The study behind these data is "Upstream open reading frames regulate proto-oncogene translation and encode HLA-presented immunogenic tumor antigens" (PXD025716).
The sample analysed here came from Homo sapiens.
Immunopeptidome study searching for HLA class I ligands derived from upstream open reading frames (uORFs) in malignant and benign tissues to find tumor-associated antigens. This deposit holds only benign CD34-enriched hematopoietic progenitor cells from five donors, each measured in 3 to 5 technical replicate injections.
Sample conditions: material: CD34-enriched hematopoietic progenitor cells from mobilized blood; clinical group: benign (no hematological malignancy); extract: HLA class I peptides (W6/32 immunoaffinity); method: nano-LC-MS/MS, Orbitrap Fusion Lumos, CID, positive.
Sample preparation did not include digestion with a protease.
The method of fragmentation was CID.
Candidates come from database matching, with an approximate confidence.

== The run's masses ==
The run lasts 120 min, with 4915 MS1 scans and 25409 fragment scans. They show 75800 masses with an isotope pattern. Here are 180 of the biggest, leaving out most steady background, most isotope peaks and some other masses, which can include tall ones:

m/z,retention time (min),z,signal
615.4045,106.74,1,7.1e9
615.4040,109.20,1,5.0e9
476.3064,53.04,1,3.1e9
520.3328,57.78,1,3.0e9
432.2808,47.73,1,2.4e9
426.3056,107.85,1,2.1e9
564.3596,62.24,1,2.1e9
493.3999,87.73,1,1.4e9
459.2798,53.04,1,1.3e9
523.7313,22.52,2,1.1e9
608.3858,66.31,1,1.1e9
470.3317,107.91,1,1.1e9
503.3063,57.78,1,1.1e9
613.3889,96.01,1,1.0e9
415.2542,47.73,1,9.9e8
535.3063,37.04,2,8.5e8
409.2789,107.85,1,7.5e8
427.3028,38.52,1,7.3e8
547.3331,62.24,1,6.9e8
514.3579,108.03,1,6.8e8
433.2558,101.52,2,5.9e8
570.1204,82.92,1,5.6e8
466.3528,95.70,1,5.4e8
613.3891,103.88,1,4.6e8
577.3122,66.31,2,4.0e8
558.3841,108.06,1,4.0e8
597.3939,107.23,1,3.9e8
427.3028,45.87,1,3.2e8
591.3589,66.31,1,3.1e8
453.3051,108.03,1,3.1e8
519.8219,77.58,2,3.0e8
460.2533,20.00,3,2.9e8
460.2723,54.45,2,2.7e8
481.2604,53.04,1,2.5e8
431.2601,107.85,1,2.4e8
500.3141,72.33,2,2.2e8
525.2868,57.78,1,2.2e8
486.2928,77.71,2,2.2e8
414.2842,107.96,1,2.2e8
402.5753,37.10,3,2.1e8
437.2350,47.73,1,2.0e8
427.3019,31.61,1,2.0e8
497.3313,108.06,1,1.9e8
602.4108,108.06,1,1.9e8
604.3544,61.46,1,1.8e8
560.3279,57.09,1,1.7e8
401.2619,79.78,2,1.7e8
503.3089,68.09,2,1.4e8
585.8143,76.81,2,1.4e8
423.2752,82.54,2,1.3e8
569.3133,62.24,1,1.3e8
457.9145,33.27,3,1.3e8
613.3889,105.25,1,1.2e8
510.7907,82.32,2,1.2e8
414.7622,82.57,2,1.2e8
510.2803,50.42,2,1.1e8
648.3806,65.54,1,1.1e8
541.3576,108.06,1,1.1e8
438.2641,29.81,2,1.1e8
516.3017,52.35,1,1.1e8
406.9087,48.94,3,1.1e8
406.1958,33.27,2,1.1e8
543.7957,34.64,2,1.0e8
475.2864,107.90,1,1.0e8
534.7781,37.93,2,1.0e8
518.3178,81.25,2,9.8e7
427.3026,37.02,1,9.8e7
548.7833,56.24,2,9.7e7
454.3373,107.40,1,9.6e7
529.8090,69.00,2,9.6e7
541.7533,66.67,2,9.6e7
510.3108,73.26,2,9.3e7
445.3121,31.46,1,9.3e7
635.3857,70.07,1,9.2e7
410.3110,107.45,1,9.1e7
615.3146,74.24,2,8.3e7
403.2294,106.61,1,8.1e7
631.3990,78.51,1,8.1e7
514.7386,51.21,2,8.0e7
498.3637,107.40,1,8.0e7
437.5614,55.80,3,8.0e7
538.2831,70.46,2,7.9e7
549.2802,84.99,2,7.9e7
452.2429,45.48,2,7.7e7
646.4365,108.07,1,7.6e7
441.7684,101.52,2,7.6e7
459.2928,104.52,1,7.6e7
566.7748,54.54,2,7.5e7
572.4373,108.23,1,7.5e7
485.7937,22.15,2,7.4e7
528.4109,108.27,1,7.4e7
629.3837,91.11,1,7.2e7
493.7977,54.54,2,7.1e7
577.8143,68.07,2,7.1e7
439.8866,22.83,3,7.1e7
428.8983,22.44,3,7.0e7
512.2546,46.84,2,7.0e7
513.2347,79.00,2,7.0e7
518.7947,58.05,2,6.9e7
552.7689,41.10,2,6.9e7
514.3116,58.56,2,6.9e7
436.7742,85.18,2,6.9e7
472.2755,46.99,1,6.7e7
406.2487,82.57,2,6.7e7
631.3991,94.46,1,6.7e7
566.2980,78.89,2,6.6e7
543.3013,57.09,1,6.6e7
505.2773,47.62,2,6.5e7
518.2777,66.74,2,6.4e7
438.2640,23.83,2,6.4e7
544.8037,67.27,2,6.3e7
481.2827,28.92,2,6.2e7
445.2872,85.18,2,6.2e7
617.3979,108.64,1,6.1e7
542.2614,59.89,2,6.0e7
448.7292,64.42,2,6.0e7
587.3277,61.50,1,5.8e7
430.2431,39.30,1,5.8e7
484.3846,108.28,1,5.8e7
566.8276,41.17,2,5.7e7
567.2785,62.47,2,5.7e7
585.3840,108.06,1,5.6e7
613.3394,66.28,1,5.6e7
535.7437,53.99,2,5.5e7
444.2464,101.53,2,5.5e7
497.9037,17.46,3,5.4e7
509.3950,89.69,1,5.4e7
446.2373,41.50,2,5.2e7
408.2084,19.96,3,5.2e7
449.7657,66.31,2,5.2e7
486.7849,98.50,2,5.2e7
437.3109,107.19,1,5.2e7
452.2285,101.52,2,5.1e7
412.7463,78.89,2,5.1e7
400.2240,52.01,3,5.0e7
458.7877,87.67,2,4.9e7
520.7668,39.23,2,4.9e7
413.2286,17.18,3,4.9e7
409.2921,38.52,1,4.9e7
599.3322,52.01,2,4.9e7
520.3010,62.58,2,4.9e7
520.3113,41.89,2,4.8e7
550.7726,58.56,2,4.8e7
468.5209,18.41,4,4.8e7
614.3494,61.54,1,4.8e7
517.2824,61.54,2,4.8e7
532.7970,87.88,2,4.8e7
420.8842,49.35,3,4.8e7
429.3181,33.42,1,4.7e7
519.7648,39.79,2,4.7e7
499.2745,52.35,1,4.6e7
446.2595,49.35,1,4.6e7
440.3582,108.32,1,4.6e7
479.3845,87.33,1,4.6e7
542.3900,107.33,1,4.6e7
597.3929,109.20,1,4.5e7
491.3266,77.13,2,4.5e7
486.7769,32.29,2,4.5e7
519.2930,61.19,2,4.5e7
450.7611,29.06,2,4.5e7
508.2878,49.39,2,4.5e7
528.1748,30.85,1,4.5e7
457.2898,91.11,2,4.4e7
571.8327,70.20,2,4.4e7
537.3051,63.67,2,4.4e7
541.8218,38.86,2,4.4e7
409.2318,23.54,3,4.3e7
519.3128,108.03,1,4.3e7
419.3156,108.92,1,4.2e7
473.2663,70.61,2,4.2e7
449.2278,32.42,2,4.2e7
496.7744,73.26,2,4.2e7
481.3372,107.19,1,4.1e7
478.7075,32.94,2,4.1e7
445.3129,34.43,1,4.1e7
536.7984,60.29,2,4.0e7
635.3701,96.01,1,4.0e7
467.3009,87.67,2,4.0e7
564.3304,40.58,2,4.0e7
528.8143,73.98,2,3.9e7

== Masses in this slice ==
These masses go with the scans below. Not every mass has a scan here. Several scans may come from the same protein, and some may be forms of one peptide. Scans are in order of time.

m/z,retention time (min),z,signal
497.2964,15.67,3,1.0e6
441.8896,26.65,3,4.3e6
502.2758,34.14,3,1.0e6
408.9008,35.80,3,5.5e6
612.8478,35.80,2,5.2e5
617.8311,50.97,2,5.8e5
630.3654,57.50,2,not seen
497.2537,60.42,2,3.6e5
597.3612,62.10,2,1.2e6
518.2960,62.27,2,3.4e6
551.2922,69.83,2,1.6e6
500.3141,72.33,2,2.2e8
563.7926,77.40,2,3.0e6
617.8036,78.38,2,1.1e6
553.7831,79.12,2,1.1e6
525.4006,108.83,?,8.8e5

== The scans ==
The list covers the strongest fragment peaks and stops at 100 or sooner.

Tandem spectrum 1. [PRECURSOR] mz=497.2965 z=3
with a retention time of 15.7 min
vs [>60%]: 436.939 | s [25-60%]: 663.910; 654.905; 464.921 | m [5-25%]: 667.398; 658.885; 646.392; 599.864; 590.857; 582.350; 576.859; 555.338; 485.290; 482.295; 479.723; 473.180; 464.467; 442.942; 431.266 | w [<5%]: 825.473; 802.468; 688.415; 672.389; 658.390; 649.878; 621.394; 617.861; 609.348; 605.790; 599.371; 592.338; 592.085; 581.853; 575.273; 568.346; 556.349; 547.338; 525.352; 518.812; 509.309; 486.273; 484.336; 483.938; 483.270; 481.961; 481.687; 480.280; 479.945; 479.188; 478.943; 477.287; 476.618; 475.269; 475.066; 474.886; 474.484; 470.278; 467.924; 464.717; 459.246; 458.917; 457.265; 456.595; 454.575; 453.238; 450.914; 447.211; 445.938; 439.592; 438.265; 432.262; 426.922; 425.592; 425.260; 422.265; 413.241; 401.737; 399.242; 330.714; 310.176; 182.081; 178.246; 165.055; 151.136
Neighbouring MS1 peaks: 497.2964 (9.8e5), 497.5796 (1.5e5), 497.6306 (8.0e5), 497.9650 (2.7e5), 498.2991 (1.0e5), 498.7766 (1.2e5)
Sequence: GVVRIYHRKAKY (0.99)
From: Double-strand-break repair protein rad21 homolog (RAD21, O60216)
Peaks accounted for: y1 182.081; y2 310.176; y6++ 401.737; b7++ 413.241; int(HRK) 422.265; y7++ 483.270; int(RKAK) 484.336; y4 509.309; b5 525.352; b9++ 555.338; b10-H2O++ 581.853; b10-NH3++ 582.350; b10++ 590.857; y9-NH3++ 609.348; y9++ 617.861; b11-NH3++ 646.392; b11++ 654.905; y10-NH3++ 658.885; y10++ 667.398; b6 688.415; y6 802.468; b7 825.473

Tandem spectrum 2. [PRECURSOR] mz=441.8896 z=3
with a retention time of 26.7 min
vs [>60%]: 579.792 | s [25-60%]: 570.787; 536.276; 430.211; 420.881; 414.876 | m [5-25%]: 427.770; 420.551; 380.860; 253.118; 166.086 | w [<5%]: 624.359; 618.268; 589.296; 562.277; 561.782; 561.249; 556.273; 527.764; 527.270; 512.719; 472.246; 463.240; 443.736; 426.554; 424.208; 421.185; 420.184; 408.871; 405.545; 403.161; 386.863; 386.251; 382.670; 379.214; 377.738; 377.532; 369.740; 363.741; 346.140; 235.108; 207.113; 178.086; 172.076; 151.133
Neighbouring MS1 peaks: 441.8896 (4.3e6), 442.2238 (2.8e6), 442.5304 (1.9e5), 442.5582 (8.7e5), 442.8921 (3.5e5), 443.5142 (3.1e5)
Sequence: TRKEELEGQSF (0.99)
From: GTPase IMAP family member 7 (GIMAP7, Q8NHV1)
Peaks accounted for: y1 166.086; y2-H2O 235.108; y2 253.118; b6++ 379.214; b3 386.251; y4-H2O 420.184; b7++ 443.736; b8-H2O++ 463.240; b8++ 472.246; b9-H2O++ 527.270; b9-NH3++ 527.764; b9++ 536.276; b10-H2O++ 570.787; b10++ 579.792

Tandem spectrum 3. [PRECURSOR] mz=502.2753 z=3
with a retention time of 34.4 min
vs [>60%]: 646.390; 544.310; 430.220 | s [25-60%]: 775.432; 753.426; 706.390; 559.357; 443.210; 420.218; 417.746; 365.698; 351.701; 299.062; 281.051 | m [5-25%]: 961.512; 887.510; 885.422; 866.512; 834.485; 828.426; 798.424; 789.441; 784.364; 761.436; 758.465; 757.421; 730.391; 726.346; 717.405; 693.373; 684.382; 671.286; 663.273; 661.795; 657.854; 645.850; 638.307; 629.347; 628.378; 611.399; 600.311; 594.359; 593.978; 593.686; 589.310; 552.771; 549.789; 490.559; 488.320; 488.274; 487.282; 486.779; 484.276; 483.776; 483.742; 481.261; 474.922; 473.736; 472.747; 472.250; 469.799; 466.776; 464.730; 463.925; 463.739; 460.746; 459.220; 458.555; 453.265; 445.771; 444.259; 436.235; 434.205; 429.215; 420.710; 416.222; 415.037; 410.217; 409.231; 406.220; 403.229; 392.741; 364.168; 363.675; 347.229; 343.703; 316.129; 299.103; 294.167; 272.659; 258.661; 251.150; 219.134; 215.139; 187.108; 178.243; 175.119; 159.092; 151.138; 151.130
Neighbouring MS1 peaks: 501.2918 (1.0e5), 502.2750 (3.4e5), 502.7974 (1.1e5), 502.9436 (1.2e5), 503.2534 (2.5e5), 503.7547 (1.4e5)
Sequence: HRIHWESASLLR (0.99)
From: Complement C3 (C3, P01024)
Peaks accounted for: imm. W 159.092; y1 175.119; b4++ 272.659; b2 294.167; b5++ 365.698; b6++ 430.220; b7-H2O++ 464.730; y8-H2O++ 472.250; y8-NH3++ 472.747; b7++ 473.736; y8++ 481.261; y4 488.320; b4 544.310; y9++ 549.789; b9++ 552.771; y5 559.357; b10-H2O++ 600.311; y6-H2O 628.378; y6 646.390; y11++ 684.382; b5 730.391; y7-H2O 757.421; y7 775.432; y8 961.512
Apparently also in the isolation window: GLKGRVFEV, charge 2, m/z 502.80; its peaks: b6 611.399; y6 706.390; b7 758.465; y7 834.485; b8 887.510

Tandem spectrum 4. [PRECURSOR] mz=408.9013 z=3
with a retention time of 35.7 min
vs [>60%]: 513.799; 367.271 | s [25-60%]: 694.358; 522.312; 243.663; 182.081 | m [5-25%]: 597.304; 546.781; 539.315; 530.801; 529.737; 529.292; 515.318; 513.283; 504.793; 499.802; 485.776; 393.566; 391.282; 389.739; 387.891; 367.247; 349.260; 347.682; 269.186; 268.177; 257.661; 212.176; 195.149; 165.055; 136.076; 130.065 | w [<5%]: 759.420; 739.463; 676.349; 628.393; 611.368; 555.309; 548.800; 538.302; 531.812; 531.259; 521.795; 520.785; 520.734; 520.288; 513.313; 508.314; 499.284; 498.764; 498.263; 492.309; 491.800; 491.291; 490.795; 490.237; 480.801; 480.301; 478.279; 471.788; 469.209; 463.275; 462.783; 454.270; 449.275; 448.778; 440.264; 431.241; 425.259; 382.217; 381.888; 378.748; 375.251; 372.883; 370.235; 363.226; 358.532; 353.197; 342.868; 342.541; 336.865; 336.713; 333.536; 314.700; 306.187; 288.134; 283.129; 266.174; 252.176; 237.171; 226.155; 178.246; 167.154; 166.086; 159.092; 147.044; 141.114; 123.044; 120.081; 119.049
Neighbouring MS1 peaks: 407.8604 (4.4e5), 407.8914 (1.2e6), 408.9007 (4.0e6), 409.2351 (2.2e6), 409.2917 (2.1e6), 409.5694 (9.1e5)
Sequence: KRVFPKWTY (0.99)
From: Pre-rRNA-processing protein TSR1 homolog (TSR1, Q2NL82)
Peaks accounted for: imm. F 120.081; imm. Y 136.076; imm. W 159.092; y1 182.081; b4-NH3++ 257.661; b4++ 266.174; b2-NH3 268.177; y2 283.129; b5-NH3++ 306.187; b5++ 314.700; y5++ 347.682; b3-NH3 367.247; b6-NH3++ 370.235; b6++ 378.748; b7-H2O++ 462.783; b7-NH3++ 463.275; y3 469.209; b7++ 471.788; int(PKWT) 513.283; b8-NH3++ 513.799; b8++ 522.312; y8++ 548.800; y4 597.304; b5-NH3 611.368; b5 628.393; y5-H2O 676.349; y5 694.358; b6-NH3 739.463

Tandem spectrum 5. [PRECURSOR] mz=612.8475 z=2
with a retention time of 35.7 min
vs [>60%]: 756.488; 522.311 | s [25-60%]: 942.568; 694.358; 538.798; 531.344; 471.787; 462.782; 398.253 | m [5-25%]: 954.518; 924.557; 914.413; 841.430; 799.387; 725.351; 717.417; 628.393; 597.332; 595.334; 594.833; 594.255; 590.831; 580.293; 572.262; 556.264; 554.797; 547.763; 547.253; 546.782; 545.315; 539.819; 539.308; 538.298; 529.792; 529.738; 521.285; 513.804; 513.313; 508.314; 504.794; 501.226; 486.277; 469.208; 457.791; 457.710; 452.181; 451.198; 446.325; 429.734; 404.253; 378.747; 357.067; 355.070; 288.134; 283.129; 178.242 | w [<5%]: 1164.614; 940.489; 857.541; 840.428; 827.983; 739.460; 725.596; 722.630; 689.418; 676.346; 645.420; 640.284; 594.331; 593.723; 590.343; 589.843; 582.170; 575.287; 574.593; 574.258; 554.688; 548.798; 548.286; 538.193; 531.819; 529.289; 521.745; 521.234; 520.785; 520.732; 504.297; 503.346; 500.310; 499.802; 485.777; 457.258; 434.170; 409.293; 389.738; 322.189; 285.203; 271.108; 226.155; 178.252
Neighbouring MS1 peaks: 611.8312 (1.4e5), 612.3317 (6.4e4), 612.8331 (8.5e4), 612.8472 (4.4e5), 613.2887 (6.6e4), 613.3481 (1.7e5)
The same neutral mass as scan 4, in a different charge state and at about the same time. The peaks in common include scan 4's b5, b6++, b7++, b8++, y2, y3, y5 and y8++.
Sequence: KRVFPKWTY (0.99)
From: Pre-rRNA-processing protein TSR1 homolog (TSR1, Q2NL82)
Peaks accounted for: int(PK) 226.155; y2 283.129; b2 285.203; int(WT) 288.134; b6++ 378.747; y3-H2O 451.198; b7-H2O++ 462.782; y3 469.208; b7++ 471.787; a4 503.346; b8++ 522.311; b4 531.344; y8++ 548.798; b5 628.393; y5-H2O 676.346; y5 694.358; b6-NH3 739.460; b6 756.488; y6 841.430; b7-H2O 924.557; y7 940.489; b7 942.568

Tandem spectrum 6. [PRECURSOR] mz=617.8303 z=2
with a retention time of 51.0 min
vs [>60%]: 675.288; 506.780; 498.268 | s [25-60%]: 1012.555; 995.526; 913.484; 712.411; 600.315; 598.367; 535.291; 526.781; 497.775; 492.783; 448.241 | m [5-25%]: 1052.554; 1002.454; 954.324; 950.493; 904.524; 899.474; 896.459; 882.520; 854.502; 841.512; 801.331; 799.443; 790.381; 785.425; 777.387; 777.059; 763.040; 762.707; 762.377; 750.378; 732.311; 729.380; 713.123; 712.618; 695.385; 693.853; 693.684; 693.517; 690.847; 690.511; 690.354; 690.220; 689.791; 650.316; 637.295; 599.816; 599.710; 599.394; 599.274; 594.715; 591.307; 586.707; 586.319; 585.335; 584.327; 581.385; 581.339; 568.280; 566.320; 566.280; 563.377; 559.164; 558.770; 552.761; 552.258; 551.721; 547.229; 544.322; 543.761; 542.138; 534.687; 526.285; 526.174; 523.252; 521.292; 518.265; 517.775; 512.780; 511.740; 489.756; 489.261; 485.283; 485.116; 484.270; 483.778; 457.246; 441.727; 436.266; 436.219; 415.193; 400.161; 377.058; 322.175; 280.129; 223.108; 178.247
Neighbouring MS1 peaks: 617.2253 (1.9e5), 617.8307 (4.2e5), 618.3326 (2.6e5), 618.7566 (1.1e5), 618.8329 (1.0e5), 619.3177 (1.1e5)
Sequence: QRSLINSNVGF (0.99)
From: Nucleolar RNA helicase 2 (DDX21, Q9NR30)
Peaks accounted for: y2 223.108; y3 322.175; int(NSNV) 415.193; y4 436.219; b8-H2O++ 448.241; b8++ 457.246; b4 485.283; b9-H2O++ 497.775; b9-NH3++ 498.268; b9++ 506.780; y5 523.252; b10-H2O++ 526.285; b10-NH3++ 526.781; b10++ 535.291; b5-NH3 581.339; b5 598.367; y6 637.295; b6-NH3 695.385; b6 712.411; y7 750.378; b7 799.443; b8-NH3 896.459; b8 913.484; y9 950.493; b9-NH3 995.526; b9 1012.555; b10-NH3 1052.554

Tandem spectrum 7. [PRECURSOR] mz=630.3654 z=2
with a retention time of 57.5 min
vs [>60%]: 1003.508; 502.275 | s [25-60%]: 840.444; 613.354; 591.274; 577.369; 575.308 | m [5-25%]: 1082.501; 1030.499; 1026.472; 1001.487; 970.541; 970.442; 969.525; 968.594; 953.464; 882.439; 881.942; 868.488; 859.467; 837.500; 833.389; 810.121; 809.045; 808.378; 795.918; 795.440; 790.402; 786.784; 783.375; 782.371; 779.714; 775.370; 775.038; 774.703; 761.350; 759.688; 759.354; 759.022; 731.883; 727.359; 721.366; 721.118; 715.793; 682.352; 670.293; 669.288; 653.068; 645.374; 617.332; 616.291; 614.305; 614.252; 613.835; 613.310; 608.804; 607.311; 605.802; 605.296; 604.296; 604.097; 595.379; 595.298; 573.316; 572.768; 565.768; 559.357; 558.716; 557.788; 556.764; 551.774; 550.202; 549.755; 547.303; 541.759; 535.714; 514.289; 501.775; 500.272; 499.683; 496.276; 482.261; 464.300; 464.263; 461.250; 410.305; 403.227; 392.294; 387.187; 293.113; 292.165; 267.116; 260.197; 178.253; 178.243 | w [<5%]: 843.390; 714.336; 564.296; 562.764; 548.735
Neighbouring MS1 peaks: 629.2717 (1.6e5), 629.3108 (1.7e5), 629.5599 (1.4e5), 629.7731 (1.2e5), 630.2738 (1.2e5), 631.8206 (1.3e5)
Sequence: unidentified

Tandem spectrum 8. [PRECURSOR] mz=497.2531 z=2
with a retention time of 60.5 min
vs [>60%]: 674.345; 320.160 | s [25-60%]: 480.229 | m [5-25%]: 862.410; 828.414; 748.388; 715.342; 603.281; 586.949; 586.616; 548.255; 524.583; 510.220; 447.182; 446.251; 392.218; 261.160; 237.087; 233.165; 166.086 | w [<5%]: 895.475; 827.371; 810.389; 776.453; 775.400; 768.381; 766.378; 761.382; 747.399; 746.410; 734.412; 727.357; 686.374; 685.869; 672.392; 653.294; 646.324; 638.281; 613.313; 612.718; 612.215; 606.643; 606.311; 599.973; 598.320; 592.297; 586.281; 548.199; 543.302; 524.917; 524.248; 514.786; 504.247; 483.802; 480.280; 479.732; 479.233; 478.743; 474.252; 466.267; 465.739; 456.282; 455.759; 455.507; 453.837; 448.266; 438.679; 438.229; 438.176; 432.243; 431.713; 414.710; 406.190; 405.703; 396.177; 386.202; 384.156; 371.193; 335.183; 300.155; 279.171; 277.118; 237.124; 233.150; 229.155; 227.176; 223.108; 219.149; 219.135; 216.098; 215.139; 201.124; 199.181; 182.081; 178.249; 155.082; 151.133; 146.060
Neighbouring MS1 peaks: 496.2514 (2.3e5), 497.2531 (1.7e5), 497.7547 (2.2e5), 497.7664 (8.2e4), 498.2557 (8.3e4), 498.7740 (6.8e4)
Sequence: ARAFPMPGF (0.98)
From: Serine hydroxymethyltransferase, mitochondrial (SHMT2, P34897)
Peaks accounted for: int(PG) 155.082; y1 166.086; y2 223.108; y3 320.160; b7++ 386.202; b8-H2O++ 405.703; b8++ 414.710; b4 446.251; b5 543.302; y5 548.255; b6 674.345; b8 828.414

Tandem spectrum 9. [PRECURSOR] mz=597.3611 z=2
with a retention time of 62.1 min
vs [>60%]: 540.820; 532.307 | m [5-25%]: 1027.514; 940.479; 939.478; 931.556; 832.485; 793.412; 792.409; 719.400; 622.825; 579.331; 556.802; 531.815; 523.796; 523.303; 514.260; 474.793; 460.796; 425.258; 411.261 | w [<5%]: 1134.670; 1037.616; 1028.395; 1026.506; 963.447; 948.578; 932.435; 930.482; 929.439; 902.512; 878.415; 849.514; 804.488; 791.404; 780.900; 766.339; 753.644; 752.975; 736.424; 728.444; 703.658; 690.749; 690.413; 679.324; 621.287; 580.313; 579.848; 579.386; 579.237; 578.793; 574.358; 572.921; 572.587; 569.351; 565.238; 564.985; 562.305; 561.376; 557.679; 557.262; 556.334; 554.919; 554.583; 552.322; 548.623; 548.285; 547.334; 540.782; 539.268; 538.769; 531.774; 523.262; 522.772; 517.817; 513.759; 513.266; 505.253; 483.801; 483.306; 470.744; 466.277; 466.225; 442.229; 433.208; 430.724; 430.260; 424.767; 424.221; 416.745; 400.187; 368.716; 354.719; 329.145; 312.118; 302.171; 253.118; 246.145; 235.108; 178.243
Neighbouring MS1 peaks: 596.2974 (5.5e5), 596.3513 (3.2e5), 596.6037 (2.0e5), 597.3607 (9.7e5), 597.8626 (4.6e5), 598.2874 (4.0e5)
Sequence: RRFLYIVNL (0.99)
From: GATOR2 complex protein WDR59 (WDR59, Q6PJI9)
Peaks accounted for: y2 246.145; b5++ 368.716; b6-NH3++ 416.745; int(FLY) 424.221; b6++ 425.258; b7-NH3++ 466.277; b7++ 474.793; b8-NH3++ 523.303; b8++ 531.815; b4-NH3 556.334; b5-NH3 719.400; b5 736.424; b6-NH3 832.485; b6 849.514; b7-NH3 931.556; b7 948.578; y8 1037.616

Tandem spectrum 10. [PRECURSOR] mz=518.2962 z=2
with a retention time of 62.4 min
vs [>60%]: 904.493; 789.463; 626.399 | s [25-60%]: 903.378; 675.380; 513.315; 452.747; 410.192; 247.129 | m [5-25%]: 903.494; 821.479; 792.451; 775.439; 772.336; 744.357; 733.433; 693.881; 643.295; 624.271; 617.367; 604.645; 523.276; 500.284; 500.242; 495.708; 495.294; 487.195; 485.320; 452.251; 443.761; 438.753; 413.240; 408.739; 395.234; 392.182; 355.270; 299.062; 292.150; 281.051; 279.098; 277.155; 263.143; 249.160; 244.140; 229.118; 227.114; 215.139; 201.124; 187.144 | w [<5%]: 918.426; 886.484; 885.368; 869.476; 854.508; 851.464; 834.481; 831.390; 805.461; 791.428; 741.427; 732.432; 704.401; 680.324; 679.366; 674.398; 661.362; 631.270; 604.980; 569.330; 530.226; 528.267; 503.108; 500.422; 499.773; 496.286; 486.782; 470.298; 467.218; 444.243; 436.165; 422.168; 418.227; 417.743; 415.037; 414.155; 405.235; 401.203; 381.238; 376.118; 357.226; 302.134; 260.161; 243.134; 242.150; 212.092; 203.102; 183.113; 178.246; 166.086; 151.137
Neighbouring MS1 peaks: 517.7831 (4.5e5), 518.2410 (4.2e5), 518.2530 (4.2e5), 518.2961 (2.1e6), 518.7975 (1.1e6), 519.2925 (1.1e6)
Sequence: SRLGVLYDL (0.99)
From: Rho family-interacting cell polarization regulator 2 (RIPOR2, Q9Y4F9)
Peaks accounted for: b2-NH3 227.114; y2-H2O 229.118; b2 244.140; y2 247.129; int(LY-CO) 249.160; int(LY) 277.155; int(YD) 279.098; b3 357.226; y3-H2O 392.182; b7++ 395.234; y3 410.192; b8++ 452.747; a5 485.320; b5-NH3 496.286; b5 513.315; y4 523.276; b6 626.399; y6-H2O 661.362; y6 679.366; b7 789.463; y7 792.451; b8-H2O 886.484; b8 904.493

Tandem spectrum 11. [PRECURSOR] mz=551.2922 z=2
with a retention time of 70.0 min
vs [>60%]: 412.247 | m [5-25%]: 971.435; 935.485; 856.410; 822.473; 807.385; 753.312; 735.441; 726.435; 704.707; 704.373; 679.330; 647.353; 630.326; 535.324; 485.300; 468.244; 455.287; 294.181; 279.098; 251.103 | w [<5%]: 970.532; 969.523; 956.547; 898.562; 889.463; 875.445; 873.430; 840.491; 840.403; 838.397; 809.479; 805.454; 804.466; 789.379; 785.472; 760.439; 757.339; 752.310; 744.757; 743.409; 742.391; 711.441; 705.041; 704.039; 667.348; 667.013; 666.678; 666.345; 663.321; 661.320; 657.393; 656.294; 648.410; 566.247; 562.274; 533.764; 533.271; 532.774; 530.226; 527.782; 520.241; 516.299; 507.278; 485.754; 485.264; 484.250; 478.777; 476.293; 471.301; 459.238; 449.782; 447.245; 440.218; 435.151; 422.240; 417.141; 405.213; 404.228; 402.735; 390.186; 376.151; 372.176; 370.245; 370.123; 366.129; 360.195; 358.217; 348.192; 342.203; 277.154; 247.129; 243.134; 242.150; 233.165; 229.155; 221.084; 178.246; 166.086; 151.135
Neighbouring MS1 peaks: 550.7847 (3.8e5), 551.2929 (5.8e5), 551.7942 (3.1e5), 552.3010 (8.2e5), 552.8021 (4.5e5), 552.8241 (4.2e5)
Sequence: DYPPLRMPI (0.99)
From: Very-long-chain enoyl-CoA reductase (TECR, Q9NZ01)
Peaks accounted for: y2 229.155; a2 251.103; b2 279.098; y3 360.195; b3 376.151; y7++ 412.247; y8-NH3++ 485.264; y4 516.299; y6 726.435; b6 742.391; b7-NH3 856.410; b7 873.430; y8-NH3 969.523; y8-NH3 isotope 970.532
Apparently also in the isolation window: DYSSILQKF, charge 2, m/z 550.79; its peaks: y1 166.086; y2 294.181; b3 366.129; y3 422.240; y4 535.324; b5 566.247; y5 648.410; b6 679.330; y6 735.441; b7 807.385; y7 822.473; b8 935.485

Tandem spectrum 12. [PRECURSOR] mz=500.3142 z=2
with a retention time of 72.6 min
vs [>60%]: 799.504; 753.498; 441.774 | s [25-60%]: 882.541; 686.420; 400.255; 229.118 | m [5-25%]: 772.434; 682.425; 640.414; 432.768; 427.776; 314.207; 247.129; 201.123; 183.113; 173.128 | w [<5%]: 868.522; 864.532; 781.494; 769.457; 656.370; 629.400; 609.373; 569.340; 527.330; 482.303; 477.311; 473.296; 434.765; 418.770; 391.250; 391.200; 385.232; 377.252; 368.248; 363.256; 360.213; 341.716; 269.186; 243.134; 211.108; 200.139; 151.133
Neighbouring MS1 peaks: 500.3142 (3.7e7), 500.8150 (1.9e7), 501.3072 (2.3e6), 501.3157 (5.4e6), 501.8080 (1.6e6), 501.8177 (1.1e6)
Sequence: SIIGRLLEV (0.99)
From: Serine/threonine-protein phosphatase PP1-alpha catalytic subunit (PPP1CA, P62136)
Peaks accounted for: a2 173.128; b2-H2O 183.113; b2 201.123; y2-H2O 229.118; int(LE) 243.134; y2 247.129; b3 314.207; y3 360.213; b7-H2O++ 368.248; b7++ 377.252; y7-H2O++ 391.250; y7++ 400.255; b8-H2O++ 432.768; b8++ 441.774; y4 473.296; b5 527.330; y5 629.400; b6 640.414; y6 686.420; b7 753.498; y7-H2O 781.494; y7 799.504; b8-H2O 864.532; b8 882.541

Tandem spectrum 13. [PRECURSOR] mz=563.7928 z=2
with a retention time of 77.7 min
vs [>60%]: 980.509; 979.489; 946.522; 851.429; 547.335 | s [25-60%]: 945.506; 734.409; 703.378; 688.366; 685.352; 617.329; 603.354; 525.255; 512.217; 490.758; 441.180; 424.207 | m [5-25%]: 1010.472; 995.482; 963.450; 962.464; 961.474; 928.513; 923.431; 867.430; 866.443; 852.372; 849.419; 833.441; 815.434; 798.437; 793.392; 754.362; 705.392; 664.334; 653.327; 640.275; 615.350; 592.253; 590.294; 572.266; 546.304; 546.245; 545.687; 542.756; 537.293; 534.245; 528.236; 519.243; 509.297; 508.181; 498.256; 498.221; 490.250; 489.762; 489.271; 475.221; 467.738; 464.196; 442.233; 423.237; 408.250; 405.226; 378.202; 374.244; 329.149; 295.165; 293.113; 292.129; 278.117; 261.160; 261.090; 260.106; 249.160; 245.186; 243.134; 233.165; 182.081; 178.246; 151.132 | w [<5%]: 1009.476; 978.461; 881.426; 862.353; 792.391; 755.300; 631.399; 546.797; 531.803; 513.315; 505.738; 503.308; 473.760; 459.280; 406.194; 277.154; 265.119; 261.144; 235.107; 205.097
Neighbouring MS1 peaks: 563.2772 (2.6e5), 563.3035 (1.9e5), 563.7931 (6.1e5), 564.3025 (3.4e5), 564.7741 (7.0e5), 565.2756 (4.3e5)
Sequence: YQIANIYEL (0.90)
From: Intraflagellar transport protein 88 homolog (IFT88, Q13099)
Peaks accounted for: y2-H2O 243.134; y2 261.144; b2 292.129; y3-H2O 406.194; y3 424.207; y4 537.293; b5 590.294; b6 703.378; b7-NH3 849.419; b7 866.443; y8-H2O 945.506; b8-NH3 978.461; b8 995.482
Apparently also in the isolation window: LLFDQAYQM, charge 2, m/z 564.77; its peaks: y2 278.117; b3 374.244; y3 441.180; b4 489.271; y4 512.217; b5 617.329; y5 640.275; b6 688.366; y6 755.300; b7 851.429; b8 979.489

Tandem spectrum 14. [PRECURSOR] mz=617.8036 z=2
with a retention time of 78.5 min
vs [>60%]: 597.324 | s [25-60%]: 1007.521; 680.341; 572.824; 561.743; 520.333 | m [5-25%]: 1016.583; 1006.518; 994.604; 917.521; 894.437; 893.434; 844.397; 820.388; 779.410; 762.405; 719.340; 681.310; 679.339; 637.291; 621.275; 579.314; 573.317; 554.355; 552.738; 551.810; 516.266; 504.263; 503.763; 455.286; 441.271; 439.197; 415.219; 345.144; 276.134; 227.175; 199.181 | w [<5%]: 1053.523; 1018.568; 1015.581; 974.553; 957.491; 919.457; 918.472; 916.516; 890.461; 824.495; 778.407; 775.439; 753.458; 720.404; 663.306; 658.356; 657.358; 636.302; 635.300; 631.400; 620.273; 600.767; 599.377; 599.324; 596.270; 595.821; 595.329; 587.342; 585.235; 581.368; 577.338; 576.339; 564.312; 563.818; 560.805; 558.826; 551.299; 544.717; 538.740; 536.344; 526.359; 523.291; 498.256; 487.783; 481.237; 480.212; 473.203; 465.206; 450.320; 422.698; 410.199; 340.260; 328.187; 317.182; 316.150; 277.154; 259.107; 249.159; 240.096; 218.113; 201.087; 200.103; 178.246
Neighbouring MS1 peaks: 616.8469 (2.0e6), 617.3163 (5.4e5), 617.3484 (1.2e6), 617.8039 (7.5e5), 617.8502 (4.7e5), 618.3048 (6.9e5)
Sequence: SEVVTVFQYY (0.99)
From: Rho family-interacting cell polarization regulator 2 (RIPOR2, Q9Y4F9)
Peaks accounted for: b3 316.150; int(EVV) 328.187; y2 345.144; b4 415.219; int(FQY) 439.197; y3 473.203; b5-H2O 498.256; b5 516.266; b6-H2O 597.324; y4 620.273; y5 719.340; b7 762.405; y6 820.388; b8 890.461; y7 919.457; b9 1053.523

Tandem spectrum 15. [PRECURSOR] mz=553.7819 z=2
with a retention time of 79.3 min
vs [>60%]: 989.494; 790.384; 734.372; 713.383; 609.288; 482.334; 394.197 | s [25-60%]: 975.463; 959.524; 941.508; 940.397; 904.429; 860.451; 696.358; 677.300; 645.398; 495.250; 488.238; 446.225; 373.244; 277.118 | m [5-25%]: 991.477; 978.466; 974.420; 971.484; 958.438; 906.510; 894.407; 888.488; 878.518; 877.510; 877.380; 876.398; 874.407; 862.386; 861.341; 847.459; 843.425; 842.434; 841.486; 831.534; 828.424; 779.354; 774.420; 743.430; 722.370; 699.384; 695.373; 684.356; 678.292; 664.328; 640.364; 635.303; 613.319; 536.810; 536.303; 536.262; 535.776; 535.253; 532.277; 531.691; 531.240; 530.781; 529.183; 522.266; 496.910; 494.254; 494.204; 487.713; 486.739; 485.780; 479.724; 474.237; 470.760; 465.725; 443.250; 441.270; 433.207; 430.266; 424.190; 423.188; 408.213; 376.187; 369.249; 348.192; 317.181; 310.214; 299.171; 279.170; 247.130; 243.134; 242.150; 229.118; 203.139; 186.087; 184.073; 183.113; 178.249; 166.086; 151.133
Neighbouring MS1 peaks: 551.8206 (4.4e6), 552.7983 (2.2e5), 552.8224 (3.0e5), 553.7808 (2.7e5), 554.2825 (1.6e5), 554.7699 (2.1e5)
Sequence: CRRCSAGLGAL (0.60)
From: BTB/POZ domain-containing protein KCTD5 (KCTD5, Q9NXV2), if the peptide is right
Peaks accounted for: y2 203.139; y3-H2O 242.150; y4 373.244; y5 430.266; b10-NH3++ 479.724; b10++ 488.238; b6 677.300; y9 847.459; b9 904.429; b10-NH3 958.438; b10 975.463

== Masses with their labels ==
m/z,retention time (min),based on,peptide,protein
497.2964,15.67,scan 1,GVVRIYHRKAKY,RAD21
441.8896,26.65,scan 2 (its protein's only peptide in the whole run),TRKEELEGQSF,GIMAP7 (rests on one peptide)
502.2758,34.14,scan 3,HRIHWESASLLR,C3
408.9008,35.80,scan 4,KRVFPKWTY,TSR1
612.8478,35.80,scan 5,KRVFPKWTY,TSR1
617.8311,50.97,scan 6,QRSLINSNVGF,DDX21
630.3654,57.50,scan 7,unknown,-
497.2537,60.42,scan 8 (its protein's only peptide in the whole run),ARAFPMPGF,SHMT2 (rests on one peptide)
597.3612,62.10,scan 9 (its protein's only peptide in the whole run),RRFLYIVNL,WDR59 (rests on one peptide)
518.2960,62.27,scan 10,SRLGVLYDL,RIPOR2
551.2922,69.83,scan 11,DYPPLRMPI,TECR
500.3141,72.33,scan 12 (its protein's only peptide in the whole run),SIIGRLLEV,PPP1CA (rests on one peptide)
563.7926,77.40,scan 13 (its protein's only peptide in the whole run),YQIANIYEL,IFT88 (rests on one peptide)
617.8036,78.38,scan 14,SEVVTVFQYY,RIPOR2
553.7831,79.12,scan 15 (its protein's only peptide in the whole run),CRRCSAGLGAL (uncertain),"KCTD5, if the peptide is right (rests on one peptide)"
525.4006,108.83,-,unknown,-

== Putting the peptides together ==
- Scans 10 and 14: 2 peptides of Rho family-interacting cell polarization regulator 2 (RIPOR2, Q9Y4F9). These scans cover residues 110-118 and 879-888 of its 1068 residues.